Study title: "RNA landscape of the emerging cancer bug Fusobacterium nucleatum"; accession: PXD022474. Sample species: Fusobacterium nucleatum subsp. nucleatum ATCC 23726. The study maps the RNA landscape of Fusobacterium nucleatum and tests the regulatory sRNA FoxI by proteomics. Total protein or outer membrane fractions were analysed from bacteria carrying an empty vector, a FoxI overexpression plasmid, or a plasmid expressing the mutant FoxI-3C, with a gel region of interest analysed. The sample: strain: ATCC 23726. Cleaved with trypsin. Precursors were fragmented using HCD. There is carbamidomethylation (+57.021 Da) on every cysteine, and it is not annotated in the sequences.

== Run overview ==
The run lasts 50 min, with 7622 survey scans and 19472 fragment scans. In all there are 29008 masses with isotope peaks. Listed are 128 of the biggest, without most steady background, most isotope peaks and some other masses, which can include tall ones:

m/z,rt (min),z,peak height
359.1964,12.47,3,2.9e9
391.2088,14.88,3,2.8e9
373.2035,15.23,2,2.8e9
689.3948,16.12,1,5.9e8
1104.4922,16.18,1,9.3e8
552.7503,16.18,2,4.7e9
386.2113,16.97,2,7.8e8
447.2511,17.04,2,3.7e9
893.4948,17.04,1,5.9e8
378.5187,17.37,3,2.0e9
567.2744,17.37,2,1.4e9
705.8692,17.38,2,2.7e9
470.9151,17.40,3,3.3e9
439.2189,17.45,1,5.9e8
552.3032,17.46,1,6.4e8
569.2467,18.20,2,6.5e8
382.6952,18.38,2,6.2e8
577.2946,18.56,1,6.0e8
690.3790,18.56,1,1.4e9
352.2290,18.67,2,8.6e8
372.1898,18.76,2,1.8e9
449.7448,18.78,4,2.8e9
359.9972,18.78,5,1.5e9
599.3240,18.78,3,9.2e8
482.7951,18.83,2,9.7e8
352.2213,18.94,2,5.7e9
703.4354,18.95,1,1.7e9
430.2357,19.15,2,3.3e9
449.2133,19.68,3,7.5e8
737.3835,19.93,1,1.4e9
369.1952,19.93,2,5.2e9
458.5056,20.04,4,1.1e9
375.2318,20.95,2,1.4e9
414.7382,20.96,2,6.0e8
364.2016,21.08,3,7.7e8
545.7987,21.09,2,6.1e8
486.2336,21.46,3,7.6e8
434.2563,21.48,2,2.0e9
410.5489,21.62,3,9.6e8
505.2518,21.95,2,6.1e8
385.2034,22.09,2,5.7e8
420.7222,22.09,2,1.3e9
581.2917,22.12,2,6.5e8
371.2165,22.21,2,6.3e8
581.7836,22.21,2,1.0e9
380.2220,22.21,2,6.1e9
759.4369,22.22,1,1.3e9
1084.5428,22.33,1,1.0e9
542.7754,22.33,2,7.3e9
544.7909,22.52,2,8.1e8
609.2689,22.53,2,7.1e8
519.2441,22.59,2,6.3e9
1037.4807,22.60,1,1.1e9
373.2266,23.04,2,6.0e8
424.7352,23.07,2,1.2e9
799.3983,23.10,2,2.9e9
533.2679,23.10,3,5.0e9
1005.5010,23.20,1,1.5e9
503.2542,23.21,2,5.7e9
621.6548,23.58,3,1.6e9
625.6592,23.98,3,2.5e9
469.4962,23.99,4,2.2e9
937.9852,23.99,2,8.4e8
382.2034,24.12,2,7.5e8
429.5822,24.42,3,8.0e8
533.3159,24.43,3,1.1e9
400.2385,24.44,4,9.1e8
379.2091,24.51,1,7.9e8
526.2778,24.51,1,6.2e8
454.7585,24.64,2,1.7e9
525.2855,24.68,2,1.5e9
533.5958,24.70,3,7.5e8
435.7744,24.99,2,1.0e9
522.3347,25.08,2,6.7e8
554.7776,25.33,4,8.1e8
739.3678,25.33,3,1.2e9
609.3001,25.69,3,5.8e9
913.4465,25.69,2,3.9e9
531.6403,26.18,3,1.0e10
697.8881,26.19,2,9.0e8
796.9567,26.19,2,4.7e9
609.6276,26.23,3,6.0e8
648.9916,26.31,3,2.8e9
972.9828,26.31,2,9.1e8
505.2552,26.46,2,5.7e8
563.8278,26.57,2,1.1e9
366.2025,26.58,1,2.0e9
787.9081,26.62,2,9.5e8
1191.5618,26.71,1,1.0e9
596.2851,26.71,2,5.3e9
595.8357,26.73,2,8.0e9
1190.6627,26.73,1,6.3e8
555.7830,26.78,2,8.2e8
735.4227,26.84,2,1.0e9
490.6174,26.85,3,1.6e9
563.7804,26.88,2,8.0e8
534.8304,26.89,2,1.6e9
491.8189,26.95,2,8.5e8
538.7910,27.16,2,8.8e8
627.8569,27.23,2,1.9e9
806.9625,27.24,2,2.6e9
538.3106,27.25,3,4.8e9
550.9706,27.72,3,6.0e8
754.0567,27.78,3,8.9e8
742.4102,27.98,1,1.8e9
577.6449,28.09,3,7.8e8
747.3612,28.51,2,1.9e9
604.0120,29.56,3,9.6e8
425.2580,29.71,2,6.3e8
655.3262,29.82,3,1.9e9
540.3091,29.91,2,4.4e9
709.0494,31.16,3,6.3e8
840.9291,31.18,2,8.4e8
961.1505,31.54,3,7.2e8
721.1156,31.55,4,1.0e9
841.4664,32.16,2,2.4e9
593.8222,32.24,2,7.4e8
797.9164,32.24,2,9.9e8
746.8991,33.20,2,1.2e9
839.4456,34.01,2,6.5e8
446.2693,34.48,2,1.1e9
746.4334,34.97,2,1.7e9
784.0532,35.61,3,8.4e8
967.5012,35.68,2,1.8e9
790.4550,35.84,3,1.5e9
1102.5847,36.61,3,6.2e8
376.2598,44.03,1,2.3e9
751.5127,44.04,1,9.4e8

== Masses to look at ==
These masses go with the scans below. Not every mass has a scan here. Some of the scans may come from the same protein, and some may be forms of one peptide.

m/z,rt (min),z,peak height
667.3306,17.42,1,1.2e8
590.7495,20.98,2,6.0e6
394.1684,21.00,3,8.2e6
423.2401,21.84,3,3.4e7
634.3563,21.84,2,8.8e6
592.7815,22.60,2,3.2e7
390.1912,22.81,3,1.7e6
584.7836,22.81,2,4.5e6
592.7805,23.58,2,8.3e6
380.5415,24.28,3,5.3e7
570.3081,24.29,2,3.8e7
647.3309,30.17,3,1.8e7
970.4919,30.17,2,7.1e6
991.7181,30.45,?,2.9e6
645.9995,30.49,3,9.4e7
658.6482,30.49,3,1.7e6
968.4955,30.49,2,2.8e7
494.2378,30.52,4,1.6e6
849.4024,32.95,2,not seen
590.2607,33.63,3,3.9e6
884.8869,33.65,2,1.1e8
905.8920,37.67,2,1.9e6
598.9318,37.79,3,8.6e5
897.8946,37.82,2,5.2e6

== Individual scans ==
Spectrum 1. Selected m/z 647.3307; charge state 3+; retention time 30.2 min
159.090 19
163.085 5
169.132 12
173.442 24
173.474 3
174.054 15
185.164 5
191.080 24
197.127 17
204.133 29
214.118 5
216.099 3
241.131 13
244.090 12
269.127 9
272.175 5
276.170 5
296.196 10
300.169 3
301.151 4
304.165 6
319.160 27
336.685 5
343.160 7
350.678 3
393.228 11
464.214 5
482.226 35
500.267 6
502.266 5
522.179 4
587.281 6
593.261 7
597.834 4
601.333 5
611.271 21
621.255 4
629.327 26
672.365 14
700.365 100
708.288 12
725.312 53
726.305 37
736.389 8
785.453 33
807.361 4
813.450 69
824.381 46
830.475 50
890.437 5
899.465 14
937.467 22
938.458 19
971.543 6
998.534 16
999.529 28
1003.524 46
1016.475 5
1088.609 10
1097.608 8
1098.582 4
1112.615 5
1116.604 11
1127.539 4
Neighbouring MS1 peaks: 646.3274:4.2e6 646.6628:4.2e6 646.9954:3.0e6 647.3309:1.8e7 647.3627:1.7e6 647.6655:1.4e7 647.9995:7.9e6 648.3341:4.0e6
Suggested sequence: LTREEAIW[Trp->Kynurenin]LVNEYDGK - 90%
Protein: N-acetyl sugar amidotransferase (HMPREF0397_1941, D5RFF6)
Assigned peaks: 159.09: Imm-W, 197.13: b2-18, 204.13: y2, 214.12: internal-VN, 276.17: internal-IW[Trp->Kynurenin]-28, 301.15: y3-18, 304.17: internal-IW[Trp->Kynurenin], 319.16: y3, 343.16: internal-VNE, 464.21: y4-18, 482.23: y4, 502.27: b8^2, 593.26: y5-18, 601.33: a5, 611.27: y5, 629.33: b5, 672.37: a6, 700.37: b6, 708.29: y6-17, 725.31: y6, 785.45: a7, 807.36: y7-17, 813.45: b7, 824.38: y7, 937.47: y8, 1003.52: b8, 1088.61: a9, 1116.60: b9, 1127.54: y9

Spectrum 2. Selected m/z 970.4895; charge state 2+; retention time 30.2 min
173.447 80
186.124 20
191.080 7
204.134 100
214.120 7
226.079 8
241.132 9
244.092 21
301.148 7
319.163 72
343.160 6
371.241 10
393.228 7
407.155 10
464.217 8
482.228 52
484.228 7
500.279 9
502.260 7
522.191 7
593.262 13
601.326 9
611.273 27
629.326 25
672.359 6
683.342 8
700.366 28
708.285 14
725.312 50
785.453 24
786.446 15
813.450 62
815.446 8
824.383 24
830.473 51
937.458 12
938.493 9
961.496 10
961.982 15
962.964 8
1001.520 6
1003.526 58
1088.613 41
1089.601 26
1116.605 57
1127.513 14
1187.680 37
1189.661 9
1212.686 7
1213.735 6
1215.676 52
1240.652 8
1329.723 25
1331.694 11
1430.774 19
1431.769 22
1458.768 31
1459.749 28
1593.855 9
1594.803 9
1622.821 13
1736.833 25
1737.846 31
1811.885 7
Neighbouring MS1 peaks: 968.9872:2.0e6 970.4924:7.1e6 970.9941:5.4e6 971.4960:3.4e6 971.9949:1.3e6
The same neutral mass as scan 1, in a different charge state and at about the same time. Shared peaks include scan 1's b9, y2, y3, y4, y5, y6, y7 and y8.
Suggested sequence: LTREEAIW[Trp->Kynurenin]LVNEYDGK - 90%
Protein: N-acetyl sugar amidotransferase (HMPREF0397_1941, D5RFF6)
Assigned peaks: 186.12: y2-18, 204.13: y2, 214.12: internal-VN, 244.09: internal-NE, 301.15: y3-18, 319.16: y3, 343.16: internal-VNE, 371.24: b3, 407.16: internal-NEY, 464.22: y4-18, 482.23: y4, 500.28: b4, 502.26: b8^2, 593.26: y5-18, 611.27: y5, 629.33: b5, 683.34: b6-17, 700.37: b6, 708.29: y6-17, 725.31: y6, 785.45: a7, 813.45: b7, 824.38: y7, 937.46: y8, 961.50: prec-18^2, 961.98: prec-17^2, 1003.53: b8, 1088.61: a9, 1116.61: b9, 1187.68: a10, 1215.68: b10, 1329.72: b11, 1430.77: a12, 1431.77: a12+i, 1458.77: b12, 1736.83: b14, 1737.85: b14+i

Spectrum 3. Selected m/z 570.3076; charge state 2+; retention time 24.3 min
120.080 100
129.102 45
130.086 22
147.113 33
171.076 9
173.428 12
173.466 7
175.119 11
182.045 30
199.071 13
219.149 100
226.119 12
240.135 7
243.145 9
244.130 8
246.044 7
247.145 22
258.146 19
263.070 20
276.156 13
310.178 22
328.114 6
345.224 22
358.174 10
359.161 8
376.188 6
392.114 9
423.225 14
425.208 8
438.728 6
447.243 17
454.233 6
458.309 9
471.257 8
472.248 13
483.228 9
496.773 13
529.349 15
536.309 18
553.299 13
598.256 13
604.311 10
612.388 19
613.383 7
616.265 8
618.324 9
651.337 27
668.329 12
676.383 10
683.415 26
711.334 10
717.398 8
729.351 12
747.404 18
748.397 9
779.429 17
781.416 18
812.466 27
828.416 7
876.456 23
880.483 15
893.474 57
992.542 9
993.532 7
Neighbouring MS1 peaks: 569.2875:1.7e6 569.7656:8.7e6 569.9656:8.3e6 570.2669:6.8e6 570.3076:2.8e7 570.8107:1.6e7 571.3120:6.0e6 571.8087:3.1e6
Suggested sequence: FVNKDLFEK - 99%
Protein: N-acetyl sugar amidotransferase (HMPREF0397_1941, D5RFF6)
Assigned peaks: 120.08: Imm-F, 129.10: y1-18, 130.09: y1-17, 147.11: y1, 219.15: a2, 243.15: internal-NK, 244.13: internal-KD, 247.15: b2, 258.15: y2-18, 276.16: y2, 358.17: internal-NKD, 376.19: internal-DLF, 423.23: y3, 438.73: y7-17^2, 447.24: y7^2, 471.26: internal-NKDL, 496.77: y8^2, 536.31: y4, 604.31: b5, 651.34: y5, 717.40: b6, 779.43: y6, 876.46: y7-17, 893.47: y7, 992.54: y8

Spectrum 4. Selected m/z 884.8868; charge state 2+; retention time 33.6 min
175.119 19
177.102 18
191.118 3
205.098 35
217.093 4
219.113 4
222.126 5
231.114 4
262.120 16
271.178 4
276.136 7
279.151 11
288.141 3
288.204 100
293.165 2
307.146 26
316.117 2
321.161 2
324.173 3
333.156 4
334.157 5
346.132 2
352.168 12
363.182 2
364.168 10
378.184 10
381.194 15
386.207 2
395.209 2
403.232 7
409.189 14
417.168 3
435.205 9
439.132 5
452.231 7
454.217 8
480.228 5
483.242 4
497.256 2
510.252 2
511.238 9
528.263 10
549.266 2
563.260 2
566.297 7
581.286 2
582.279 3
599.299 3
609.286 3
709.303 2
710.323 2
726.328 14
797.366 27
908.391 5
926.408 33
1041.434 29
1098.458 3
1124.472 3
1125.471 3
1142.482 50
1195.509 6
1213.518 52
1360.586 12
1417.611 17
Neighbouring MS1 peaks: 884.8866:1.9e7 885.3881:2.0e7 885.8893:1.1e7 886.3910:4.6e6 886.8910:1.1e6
Suggested sequence: FGFGFATDEACYDIR - 99%
Protein: N-acetyl sugar amidotransferase (HMPREF0397_1941, D5RFF6)
Assigned peaks: 175.12: y1, 177.10: a2, 191.12: internal-FA-28, 205.10: b2, 219.11: internal-FA, 262.12: internal-GFG, 271.18: y2-17, 276.14: internal-GFA, 288.20: y2, 316.12: internal-DEA, 324.17: a3, 334.16: b3-18, 352.17: b3, 381.19: a4, 386.21: y3-17, 403.23: y3, 409.19: b4, 439.13: internal-CYD, 549.27: y4-17, 566.30: y4, 609.29: b6-18, 709.30: y12^2, 726.33: y5, 797.37: y6, 908.39: y7-18, 926.41: y7, 1041.43: y8, 1124.47: y9-18, 1125.47: y9-18+i, 1142.48: y9, 1195.51: y10-18, 1213.52: y10, 1360.59: y11, 1417.61: y12

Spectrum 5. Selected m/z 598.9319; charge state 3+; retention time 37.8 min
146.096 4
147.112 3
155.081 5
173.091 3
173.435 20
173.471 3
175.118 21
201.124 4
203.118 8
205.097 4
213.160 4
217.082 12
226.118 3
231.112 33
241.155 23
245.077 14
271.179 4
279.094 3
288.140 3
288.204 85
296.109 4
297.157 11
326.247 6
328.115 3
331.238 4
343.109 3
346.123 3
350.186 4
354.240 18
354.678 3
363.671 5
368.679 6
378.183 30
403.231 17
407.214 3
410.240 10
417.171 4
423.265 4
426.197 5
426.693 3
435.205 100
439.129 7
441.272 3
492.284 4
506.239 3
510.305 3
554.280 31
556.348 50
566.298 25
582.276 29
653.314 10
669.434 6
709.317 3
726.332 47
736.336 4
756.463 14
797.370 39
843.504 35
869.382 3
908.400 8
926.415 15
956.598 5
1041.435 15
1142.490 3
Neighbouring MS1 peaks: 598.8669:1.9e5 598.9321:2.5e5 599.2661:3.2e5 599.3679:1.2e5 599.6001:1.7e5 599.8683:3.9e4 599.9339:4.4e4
Against scan 4, this peptide measures about 26.01 Da heavier. The peaks in common include that scan's y3, y4, y5, y6, y7, y8, y9 and y12^2. Shifted by that mass: scan 4's b2 to 231.11, b3 to 378.18, b4 to 435.21.
Suggested sequence: [Delta:H(2)C(2)]-FGFGFATDEACYDIR - 90%
Protein: N-acetyl sugar amidotransferase (HMPREF0397_1941, D5RFF6)
Assigned peaks: 146.10: a1, 175.12: y1, 203.12: a2, 205.10: internal-GF, 217.08: internal-TD, 231.11: b2, 245.08: internal-DE, 271.18: y2-17, 288.20: y2, 350.19: a3, 363.67: y5^2, 378.18: b3, 403.23: y3, 407.21: a4, 435.21: b4, 439.13: internal-CYD, 554.28: a5, 566.30: y4, 582.28: b5, 653.31: b6, 709.32: y12^2, 726.33: y5, 736.34: b7-18, 797.37: y6, 869.38: b8, 908.40: y7-18, 926.42: y7, 1041.44: y8, 1142.49: y9

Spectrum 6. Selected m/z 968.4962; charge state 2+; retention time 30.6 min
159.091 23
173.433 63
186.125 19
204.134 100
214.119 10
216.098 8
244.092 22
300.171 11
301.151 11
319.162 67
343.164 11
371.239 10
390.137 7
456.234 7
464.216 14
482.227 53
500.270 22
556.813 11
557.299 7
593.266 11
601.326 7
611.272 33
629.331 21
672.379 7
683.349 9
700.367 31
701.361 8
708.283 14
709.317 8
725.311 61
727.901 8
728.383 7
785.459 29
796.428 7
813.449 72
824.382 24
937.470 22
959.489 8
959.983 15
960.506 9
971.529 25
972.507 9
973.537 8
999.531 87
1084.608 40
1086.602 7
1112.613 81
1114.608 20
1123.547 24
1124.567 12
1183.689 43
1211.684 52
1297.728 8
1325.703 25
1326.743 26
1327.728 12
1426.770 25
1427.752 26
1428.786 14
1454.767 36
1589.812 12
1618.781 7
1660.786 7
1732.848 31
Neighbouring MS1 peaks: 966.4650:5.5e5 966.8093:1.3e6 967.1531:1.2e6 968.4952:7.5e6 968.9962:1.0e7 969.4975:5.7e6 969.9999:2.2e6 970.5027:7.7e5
Against scan 2, this peptide measures about 3.99 Da lighter. The peaks in common include scan 2's b7, y2, y3, y4, y5, y6, y7 and y8. Moved by the same mass, divided by the ion's charge: scan 2's b8 to 999.53, b8^2 to 500.27, b9 to 1112.61, b10 to 1211.68, b12 to 1454.77.
Suggested sequence: LTREEAIWLVNEYDGK - 99%
Protein: N-acetyl sugar amidotransferase (HMPREF0397_1941, D5RFF6)
Assigned peaks: 159.09: Imm-W, 186.13: y2-18, 204.13: y2, 214.12: internal-VN, 216.10: internal-NE-28, 244.09: internal-NE, 300.17: internal-IW, 301.15: y3-18, 319.16: y3, 343.16: internal-VNE, 371.24: b3, 464.22: y4-18, 482.23: y4, 500.27: b8^2, 556.81: b9^2, 593.27: y5-18, 611.27: y5, 629.33: b5, 683.35: b6-17, 700.37: b6, 708.28: y6-17, 725.31: y6, 785.46: a7, 796.43: b7-17, 813.45: b7, 824.38: y7, 937.47: y8, 959.49: prec-18^2, 959.98: prec-17^2, 971.53: a8, 999.53: b8, 1112.61: b9, 1123.55: y9, 1183.69: a10, 1211.68: b10, 1426.77: a12, 1454.77: b12, 1732.85: b14

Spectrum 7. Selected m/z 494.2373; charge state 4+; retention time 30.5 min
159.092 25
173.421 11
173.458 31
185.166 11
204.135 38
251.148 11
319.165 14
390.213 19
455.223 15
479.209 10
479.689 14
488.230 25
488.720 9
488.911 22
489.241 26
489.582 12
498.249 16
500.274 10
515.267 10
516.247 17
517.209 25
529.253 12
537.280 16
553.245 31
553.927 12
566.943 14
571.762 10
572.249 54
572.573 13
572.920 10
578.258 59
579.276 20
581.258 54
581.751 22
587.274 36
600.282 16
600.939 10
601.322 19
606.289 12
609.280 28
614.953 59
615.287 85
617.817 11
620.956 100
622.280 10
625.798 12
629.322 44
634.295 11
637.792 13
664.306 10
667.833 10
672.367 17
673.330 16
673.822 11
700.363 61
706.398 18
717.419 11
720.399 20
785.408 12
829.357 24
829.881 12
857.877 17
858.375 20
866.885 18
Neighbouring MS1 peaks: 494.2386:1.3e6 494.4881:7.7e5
Relative to scan 6, the neutral mass is about 37.94 Da heavier. Recurring here: that scan's b5, b6, y2 and y3.
Suggested sequence: LTREEAIWLVNEYDGK and a calcium ion in place of two protons (+37.947 Da), position not fixed by the fragments - 90%
Protein: N-acetyl sugar amidotransferase (HMPREF0397_1941, D5RFF6)
Assigned peaks: 159.09: Imm-W, 204.14: y2, 319.17: y3, 479.21: y8-18^2, 479.69: y8-17^2, 500.27: b4, 572.25: y9-18^2, 581.26: y9^2, 587.27: y14^3, 620.96: y15^3, 629.32: b5, 637.79: y10^2, 664.31: y11-18^2, 672.37: a6, 700.36: b6

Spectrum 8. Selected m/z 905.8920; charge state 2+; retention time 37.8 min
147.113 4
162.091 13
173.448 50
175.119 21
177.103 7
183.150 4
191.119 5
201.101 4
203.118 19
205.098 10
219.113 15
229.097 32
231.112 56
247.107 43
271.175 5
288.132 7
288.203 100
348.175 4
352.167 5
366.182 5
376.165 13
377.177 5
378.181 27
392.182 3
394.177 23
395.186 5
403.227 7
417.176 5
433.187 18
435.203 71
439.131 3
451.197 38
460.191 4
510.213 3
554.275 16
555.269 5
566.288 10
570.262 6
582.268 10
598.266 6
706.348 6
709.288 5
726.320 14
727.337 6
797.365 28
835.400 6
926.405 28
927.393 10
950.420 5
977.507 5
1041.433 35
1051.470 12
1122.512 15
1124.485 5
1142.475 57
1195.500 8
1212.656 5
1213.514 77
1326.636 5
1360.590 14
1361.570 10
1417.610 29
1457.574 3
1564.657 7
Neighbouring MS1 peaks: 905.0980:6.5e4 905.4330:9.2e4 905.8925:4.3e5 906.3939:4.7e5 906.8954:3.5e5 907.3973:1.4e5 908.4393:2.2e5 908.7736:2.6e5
Against scan 4, the neutral mass is about 42.01 Da heavier. Shared peaks include that scan's y5, y6, y7, y8, y9, y10, y11 and y12. Moved by the same mass: that scan's b2 to 247.11, b3 to 394.18, b4 to 451.20.
Suggested sequence: [Acetyl]-FGFGFATDEACYDIR - 80% or something else - 20%
Protein: N-acetyl sugar amidotransferase (HMPREF0397_1941, D5RFF6), if the peptide is right
Assigned peaks: 162.09: a1, 175.12: y1, 177.10: internal-GF-28, 205.10: internal-GF, 219.11: a2, 229.10: b2-18, 247.11: b2, 271.18: y2-17, 288.20: y2, 352.17: internal-FGF, 366.18: a3, 376.17: b3-18, 392.18: internal-YDI, 394.18: b3, 403.23: y3, 433.19: b4-18, 439.13: internal-CYD, 451.20: b4, 566.29: y4, 598.27: b5, 709.29: y5-17, 726.32: y5, 797.37: y6, 926.41: y7, 1041.43: y8, 1124.49: y9-18, 1142.48: y9, 1195.50: y10-18, 1213.51: y10, 1360.59: y11, 1417.61: y12, 1564.66: y13

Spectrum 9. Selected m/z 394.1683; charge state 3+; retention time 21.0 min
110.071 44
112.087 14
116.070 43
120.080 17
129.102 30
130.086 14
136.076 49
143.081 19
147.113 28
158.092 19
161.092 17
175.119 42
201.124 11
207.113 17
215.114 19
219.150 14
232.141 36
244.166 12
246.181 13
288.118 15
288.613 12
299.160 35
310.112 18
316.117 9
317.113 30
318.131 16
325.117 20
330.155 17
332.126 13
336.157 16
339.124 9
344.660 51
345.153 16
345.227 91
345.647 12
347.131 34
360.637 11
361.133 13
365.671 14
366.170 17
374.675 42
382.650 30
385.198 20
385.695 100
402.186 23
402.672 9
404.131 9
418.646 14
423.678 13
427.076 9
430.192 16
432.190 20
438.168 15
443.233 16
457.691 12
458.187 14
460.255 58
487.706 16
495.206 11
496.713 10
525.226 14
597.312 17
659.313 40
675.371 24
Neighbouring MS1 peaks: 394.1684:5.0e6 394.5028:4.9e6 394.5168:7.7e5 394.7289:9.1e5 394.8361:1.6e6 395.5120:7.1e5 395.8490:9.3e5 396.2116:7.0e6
Suggested sequence: STEDLHDLGR plus a calcium ion in place of two protons (+37.947 Da), site not determined - 90%
Protein: N-acetyl sugar amidotransferase (HMPREF0397_1941, D5RFF6)
Assigned peaks: 110.07: Imm-H, 112.09: Imm-R-17, 158.09: y1-17, 161.09: a2, 175.12: y1, 215.11: y2-17, 232.14: y2, 299.16: y5^2, 318.13: b3, 345.23: y3, 361.13: b6^2, 418.65: b7^2, 423.68: y7-17^2, 432.19: y7^2, 443.23: y4-17, 460.26: y4, 487.71: y8-18^2, 496.71: y8^2, 597.31: y5

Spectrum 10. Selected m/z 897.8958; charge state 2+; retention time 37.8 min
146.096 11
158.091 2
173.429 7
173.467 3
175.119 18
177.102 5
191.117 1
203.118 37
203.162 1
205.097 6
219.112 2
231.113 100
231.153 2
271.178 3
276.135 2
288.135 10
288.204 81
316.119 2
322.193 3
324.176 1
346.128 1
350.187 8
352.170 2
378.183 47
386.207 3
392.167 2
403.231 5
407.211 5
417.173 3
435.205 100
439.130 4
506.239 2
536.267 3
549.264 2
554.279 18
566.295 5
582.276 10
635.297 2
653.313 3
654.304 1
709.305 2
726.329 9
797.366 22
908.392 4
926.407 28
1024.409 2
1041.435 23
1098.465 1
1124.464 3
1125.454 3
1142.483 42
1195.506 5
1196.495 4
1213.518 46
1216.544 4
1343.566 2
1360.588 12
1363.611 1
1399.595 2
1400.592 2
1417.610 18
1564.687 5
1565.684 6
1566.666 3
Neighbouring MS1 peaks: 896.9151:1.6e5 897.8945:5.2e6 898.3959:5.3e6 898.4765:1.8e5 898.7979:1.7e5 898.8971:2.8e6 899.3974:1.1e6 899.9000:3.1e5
Same neutral mass as scan 5, in a different charge state and at about the same time. The peaks in common include that scan's y3, y4, y5, y6, y7, y8, y9 and y12^2.
Suggested sequence: [Delta:H(2)C(2)]-FGFGFATDEACYDIR - 90%
Protein: N-acetyl sugar amidotransferase (HMPREF0397_1941, D5RFF6)
Assigned peaks: 146.10: a1, 158.09: y1-17, 175.12: y1, 177.10: internal-GF-28, 191.12: internal-FA-28, 203.12: a2, 205.10: internal-GF, 219.11: internal-FA, 231.11: b2, 271.18: y2-17, 276.14: internal-GFA, 288.20: y2, 346.13: internal-TDE, 350.19: a3, 352.17: internal-FGF, 378.18: b3, 386.21: y3-17, 403.23: y3, 407.21: a4, 435.21: b4, 439.13: internal-CYD, 549.26: y4-17, 554.28: a5, 566.30: y4, 582.28: b5, 635.30: b6-18, 653.31: b6, 709.31: y12^2, 726.33: y5, 797.37: y6, 908.39: y7-18, 926.41: y7, 1024.41: y8-17, 1041.44: y8, 1124.46: y9-18, 1125.45: y9-17, 1142.48: y9, 1195.51: y10-18, 1196.50: y10-17, 1213.52: y10, 1343.57: y11-17, 1360.59: y11, 1399.60: y12-18, 1400.59: y12-17, 1417.61: y12, 1564.69: y13, 1565.68: y13+i

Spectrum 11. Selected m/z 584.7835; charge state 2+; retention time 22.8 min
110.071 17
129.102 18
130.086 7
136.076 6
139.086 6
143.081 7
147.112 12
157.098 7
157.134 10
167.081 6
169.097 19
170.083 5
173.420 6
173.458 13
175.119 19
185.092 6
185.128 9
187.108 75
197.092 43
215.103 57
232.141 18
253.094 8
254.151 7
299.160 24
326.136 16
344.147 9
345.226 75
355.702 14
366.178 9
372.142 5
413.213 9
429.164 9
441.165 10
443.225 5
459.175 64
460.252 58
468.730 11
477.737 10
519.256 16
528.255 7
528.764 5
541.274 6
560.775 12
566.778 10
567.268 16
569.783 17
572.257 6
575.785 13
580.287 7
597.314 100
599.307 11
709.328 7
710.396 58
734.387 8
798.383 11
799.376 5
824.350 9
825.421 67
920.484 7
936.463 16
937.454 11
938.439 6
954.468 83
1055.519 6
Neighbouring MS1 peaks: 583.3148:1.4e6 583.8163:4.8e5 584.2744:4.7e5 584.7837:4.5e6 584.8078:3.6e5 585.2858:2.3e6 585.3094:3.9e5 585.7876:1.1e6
Relative to scan 9, this peptide measures about 11.93 Da lighter. Shared peaks include scan 9's y1, y2, y3, y4, y5 and y5^2.
Suggested sequence: [Delta:H(2)C(2)]-STEDLHDLGR - 85% or something else - 15%
Protein: N-acetyl sugar amidotransferase (HMPREF0397_1941, D5RFF6)
Assigned peaks: 110.07: Imm-H, 175.12: y1, 187.11: a2, 197.09: b2-18, 215.10: b2, 232.14: y2, 253.09: internal-HD, 299.16: y5^2, 326.14: b3-18, 344.15: b3, 345.23: y3, 355.70: y6^2, 366.18: internal-DLH, 413.21: y7^2, 441.17: b4-18, 443.23: y4-17, 459.18: b4, 460.25: y4, 468.73: y8-18^2, 477.74: y8^2, 519.26: y9-18^2, 528.26: y9^2, 572.26: b5, 575.79: prec-18^2, 580.29: y5-17, 597.31: y5, 709.33: b6, 710.40: y6, 824.35: b7, 825.42: y7, 936.46: y8-18, 937.45: y8-17, 954.47: y8, 1055.52: y9

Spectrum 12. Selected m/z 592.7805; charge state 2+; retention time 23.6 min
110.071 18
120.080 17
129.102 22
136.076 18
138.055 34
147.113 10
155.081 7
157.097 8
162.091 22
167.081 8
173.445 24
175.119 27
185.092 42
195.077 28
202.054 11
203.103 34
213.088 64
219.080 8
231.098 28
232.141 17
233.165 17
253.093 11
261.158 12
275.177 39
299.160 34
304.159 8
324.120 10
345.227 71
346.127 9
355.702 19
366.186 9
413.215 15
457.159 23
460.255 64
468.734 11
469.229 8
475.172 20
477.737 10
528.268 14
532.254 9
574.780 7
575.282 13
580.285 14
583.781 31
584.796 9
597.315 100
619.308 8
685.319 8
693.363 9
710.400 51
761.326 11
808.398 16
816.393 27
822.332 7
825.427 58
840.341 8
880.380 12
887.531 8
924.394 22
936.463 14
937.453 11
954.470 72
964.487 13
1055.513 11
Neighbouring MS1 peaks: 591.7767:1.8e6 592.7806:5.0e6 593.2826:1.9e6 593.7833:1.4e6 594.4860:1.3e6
Compared with scan 9, the neutral mass is about 4.06 Da heavier. Shared peaks include scan 9's y1, y2, y3, y4, y5 and y5^2.
Suggested sequence: [Acetyl]-STEDLHDLGR - 85% or something else - 15%
Protein: N-acetyl sugar amidotransferase (HMPREF0397_1941, D5RFF6)
Assigned peaks: 110.07: Imm-H, 175.12: y1, 203.10: a2, 213.09: b2-18, 231.10: b2, 232.14: y2, 253.09: internal-HD, 299.16: y5^2, 345.23: y3, 346.13: internal-TED, 355.70: y6^2, 413.22: y7^2, 457.16: b4-18, 460.26: y4, 468.73: y8-18^2, 469.23: y8-17^2, 475.17: b4, 477.74: y8^2, 528.27: y9^2, 580.29: y5-17, 583.78: prec-18^2, 597.32: y5, 693.36: y6-17, 710.40: y6, 808.40: y7-17, 822.33: b7-18, 825.43: y7, 840.34: b7, 936.46: y8-18, 937.45: y8-17, 954.47: y8, 1055.51: y9

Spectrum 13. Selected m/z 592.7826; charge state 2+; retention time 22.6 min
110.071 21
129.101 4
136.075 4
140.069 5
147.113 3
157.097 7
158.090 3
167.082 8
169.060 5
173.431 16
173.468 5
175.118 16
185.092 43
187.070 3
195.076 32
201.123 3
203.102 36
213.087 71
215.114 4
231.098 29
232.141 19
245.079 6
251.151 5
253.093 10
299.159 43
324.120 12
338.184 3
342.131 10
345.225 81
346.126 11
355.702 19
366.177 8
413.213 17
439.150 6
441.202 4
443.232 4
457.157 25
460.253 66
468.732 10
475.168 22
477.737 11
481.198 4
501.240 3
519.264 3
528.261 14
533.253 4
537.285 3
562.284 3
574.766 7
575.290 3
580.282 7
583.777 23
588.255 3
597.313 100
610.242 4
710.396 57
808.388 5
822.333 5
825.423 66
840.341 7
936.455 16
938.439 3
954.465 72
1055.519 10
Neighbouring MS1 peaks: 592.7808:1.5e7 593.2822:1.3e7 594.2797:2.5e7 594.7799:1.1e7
Same precursor as scan 12. Recurring here: scan 12's y6, y6^2, y7, y7^2, y8, y8^2, y9 and y9^2.
Suggested sequence: [Acetyl]-STEDLHDLGR - 90%
Protein: N-acetyl sugar amidotransferase (HMPREF0397_1941, D5RFF6)
Assigned peaks: 110.07: Imm-H, 158.09: y1-17, 175.12: y1, 203.10: a2, 213.09: b2-18, 215.11: y2-17, 231.10: b2, 232.14: y2, 245.08: internal-ED, 251.15: internal-LH, 253.09: internal-HD, 299.16: y5^2, 342.13: b3-18, 345.23: y3, 346.13: internal-TED, 355.70: y6^2, 366.18: internal-DLH, 413.21: y7^2, 457.16: b4-18, 460.25: y4, 468.73: y8-18^2, 475.17: b4, 477.74: y8^2, 528.26: y9^2, 580.28: y5-17, 583.78: prec-18^2, 588.26: b5, 597.31: y5, 710.40: y6, 822.33: b7-18, 825.42: y7, 840.34: b7, 936.46: y8-18, 954.47: y8, 1055.52: y9

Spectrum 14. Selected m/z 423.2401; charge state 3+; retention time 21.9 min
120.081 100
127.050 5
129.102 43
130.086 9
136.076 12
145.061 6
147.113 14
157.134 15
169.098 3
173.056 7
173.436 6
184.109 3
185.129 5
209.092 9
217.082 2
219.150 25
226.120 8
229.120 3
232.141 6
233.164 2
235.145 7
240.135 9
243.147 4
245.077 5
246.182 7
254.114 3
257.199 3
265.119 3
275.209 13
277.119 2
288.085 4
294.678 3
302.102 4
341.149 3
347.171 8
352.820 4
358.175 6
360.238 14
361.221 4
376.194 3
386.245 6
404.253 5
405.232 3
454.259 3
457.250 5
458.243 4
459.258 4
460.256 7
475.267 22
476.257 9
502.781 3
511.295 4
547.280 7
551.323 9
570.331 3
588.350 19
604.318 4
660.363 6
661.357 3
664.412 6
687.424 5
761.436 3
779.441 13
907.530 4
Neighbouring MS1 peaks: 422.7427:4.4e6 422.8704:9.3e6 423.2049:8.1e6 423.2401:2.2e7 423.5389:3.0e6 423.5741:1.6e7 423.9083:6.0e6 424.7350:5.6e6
Against scan 3, the neutral mass is about 128.10 Da heavier. Recurring here: scan 3's b5 and y1. Shifted by that mass: that scan's y2 to 404.25 (y3 here), y3 to 551.32 (y4 here), y4 to 664.41 (y5 here), y5 to 779.44 (y6 here), y6 to 907.53 (y7 here).
Suggested sequence: FVNKDLFEKK - 99%
Protein: N-acetyl sugar amidotransferase (HMPREF0397_1941, D5RFF6)
Assigned peaks: 120.08: Imm-F, 129.10: y1-18, 130.09: y1-17, 147.11: y1, 219.15: a2, 257.20: y2-18, 275.21: y2, 358.18: internal-NKD, 386.25: y3-18, 404.25: y3, 454.26: y7^2, 502.78: y8-17^2, 511.30: y8^2, 551.32: y4, 604.32: b5, 664.41: y5, 761.44: y6-18, 779.44: y6, 907.53: y7

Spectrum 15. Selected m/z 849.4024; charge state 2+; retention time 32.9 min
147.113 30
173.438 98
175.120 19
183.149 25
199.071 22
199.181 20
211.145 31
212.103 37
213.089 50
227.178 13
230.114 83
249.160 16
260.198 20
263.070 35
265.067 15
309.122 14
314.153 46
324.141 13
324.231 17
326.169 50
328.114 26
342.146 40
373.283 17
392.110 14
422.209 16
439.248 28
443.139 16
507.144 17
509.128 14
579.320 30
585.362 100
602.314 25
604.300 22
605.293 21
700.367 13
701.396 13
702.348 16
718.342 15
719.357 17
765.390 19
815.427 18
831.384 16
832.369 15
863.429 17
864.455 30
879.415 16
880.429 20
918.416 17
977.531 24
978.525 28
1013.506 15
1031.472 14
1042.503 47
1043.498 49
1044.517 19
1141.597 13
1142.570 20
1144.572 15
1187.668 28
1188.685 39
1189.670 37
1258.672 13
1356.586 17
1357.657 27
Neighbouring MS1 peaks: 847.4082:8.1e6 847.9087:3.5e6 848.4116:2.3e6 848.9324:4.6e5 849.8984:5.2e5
Suggested sequence: [Delta:H(2)C(2)]-EWSQVYNADFSVAR - 35% or something else - 65%
Protein: N-acetyl sugar amidotransferase (HMPREF0397_1941, D5RFF6), if the peptide is right
Assigned peaks: 175.12: y1, 314.15: a2, 324.14: b2-18, 342.15: b2, 579.32: y5, 765.39: y7, 879.42: y8, 1042.50: y9, 1043.50: y9+i

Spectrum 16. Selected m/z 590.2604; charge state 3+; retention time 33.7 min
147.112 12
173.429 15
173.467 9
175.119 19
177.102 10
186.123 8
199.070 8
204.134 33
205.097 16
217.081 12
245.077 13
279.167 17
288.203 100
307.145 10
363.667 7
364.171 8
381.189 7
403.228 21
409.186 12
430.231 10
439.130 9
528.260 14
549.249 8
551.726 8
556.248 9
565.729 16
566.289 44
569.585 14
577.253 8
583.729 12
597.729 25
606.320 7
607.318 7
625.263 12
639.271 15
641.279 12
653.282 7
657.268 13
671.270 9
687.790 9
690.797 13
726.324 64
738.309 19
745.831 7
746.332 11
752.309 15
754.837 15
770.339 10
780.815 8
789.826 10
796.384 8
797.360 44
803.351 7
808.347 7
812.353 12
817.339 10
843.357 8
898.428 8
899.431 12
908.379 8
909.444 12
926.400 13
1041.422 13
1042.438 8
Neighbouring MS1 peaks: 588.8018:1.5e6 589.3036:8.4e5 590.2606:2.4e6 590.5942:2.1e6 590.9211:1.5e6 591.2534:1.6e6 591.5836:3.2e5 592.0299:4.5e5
Same neutral mass as scan 4, in a different charge state and at about the same time. Shared peaks include that scan's y1, y2, y3, y4, y5, y6, y7 and y8.
Suggested sequence: FGFGFATDEACYDIR - 99%
Protein: N-acetyl sugar amidotransferase (HMPREF0397_1941, D5RFF6)
Assigned peaks: 175.12: y1, 177.10: a2, 199.07: internal-TD-18, 205.10: b2, 217.08: internal-TD, 245.08: internal-DE, 288.20: y2, 363.67: y5^2, 381.19: a4, 403.23: y3, 409.19: b4, 439.13: internal-CYD, 528.26: a5, 556.25: b5, 566.29: y4, 726.32: y5, 797.36: y6, 843.36: b8, 908.38: y7-18, 926.40: y7, 1041.42: y8

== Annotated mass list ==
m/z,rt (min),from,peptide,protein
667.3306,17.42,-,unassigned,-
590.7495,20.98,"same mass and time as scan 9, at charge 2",STEDLHDLGR with a calcium ion in place of two protons (+37.947 Da) (unlocalised),N-acetyl sugar amidotransferase (D5RFF6)
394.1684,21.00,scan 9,"STEDLHDLGR and a calcium ion in place of two protons (+37.947 Da), position not fixed by the fragments",N-acetyl sugar amidotransferase (D5RFF6)
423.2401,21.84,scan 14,FVNKDLFEKK,N-acetyl sugar amidotransferase (D5RFF6)
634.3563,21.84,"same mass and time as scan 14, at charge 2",FVNKDLFEKK,N-acetyl sugar amidotransferase (D5RFF6)
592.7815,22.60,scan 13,[Acetyl]-STEDLHDLGR,N-acetyl sugar amidotransferase (D5RFF6)
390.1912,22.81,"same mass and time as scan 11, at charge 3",[Delta:H(2)C(2)]-STEDLHDLGR,N-acetyl sugar amidotransferase (D5RFF6)
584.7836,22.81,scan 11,[Delta:H(2)C(2)]-STEDLHDLGR,N-acetyl sugar amidotransferase (D5RFF6)
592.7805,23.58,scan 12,[Acetyl]-STEDLHDLGR,N-acetyl sugar amidotransferase (D5RFF6)
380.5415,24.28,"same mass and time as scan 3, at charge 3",FVNKDLFEK,N-acetyl sugar amidotransferase (D5RFF6)
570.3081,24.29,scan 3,FVNKDLFEK,N-acetyl sugar amidotransferase (D5RFF6)
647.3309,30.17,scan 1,LTREEAIW[Trp->Kynurenin]LVNEYDGK,N-acetyl sugar amidotransferase (D5RFF6)
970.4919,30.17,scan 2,LTREEAIW[Trp->Kynurenin]LVNEYDGK,N-acetyl sugar amidotransferase (D5RFF6)
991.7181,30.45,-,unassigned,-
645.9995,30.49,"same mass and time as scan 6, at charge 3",LTREEAIWLVNEYDGK,N-acetyl sugar amidotransferase (D5RFF6)
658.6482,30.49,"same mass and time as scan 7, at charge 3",LTREEAIWLVNEYDGK + a calcium ion in place of two protons (+37.947 Da) (site open),N-acetyl sugar amidotransferase (D5RFF6)
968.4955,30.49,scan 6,LTREEAIWLVNEYDGK,N-acetyl sugar amidotransferase (D5RFF6)
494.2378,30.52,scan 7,LTREEAIWLVNEYDGK with a calcium ion in place of two protons (+37.947 Da); the site is not settled,N-acetyl sugar amidotransferase (D5RFF6)
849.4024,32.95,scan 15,[Delta:H(2)C(2)]-EWSQVYNADFSVAR (only a guess),"N-acetyl sugar amidotransferase (D5RFF6), if the peptide is right"
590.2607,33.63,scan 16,FGFGFATDEACYDIR,N-acetyl sugar amidotransferase (D5RFF6)
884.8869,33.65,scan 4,FGFGFATDEACYDIR,N-acetyl sugar amidotransferase (D5RFF6)
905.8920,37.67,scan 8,[Acetyl]-FGFGFATDEACYDIR (uncertain),"N-acetyl sugar amidotransferase (D5RFF6), if the peptide is right"
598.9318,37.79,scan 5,[Delta:H(2)C(2)]-FGFGFATDEACYDIR,N-acetyl sugar amidotransferase (D5RFF6)
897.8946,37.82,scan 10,[Delta:H(2)C(2)]-FGFGFATDEACYDIR,N-acetyl sugar amidotransferase (D5RFF6)

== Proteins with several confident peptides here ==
- Scans 1, 2, 3, 4, 5, 6, 7, 9, 10, 11, 12, 13, 14 and 16: 5 peptides of N-acetyl sugar amidotransferase (HMPREF0397_1941, D5RFF6). These scans cover residues 259-268, 291-305, 309-324 and 351-360 of its 374 residues. Scans 8 and 15 may belong here too.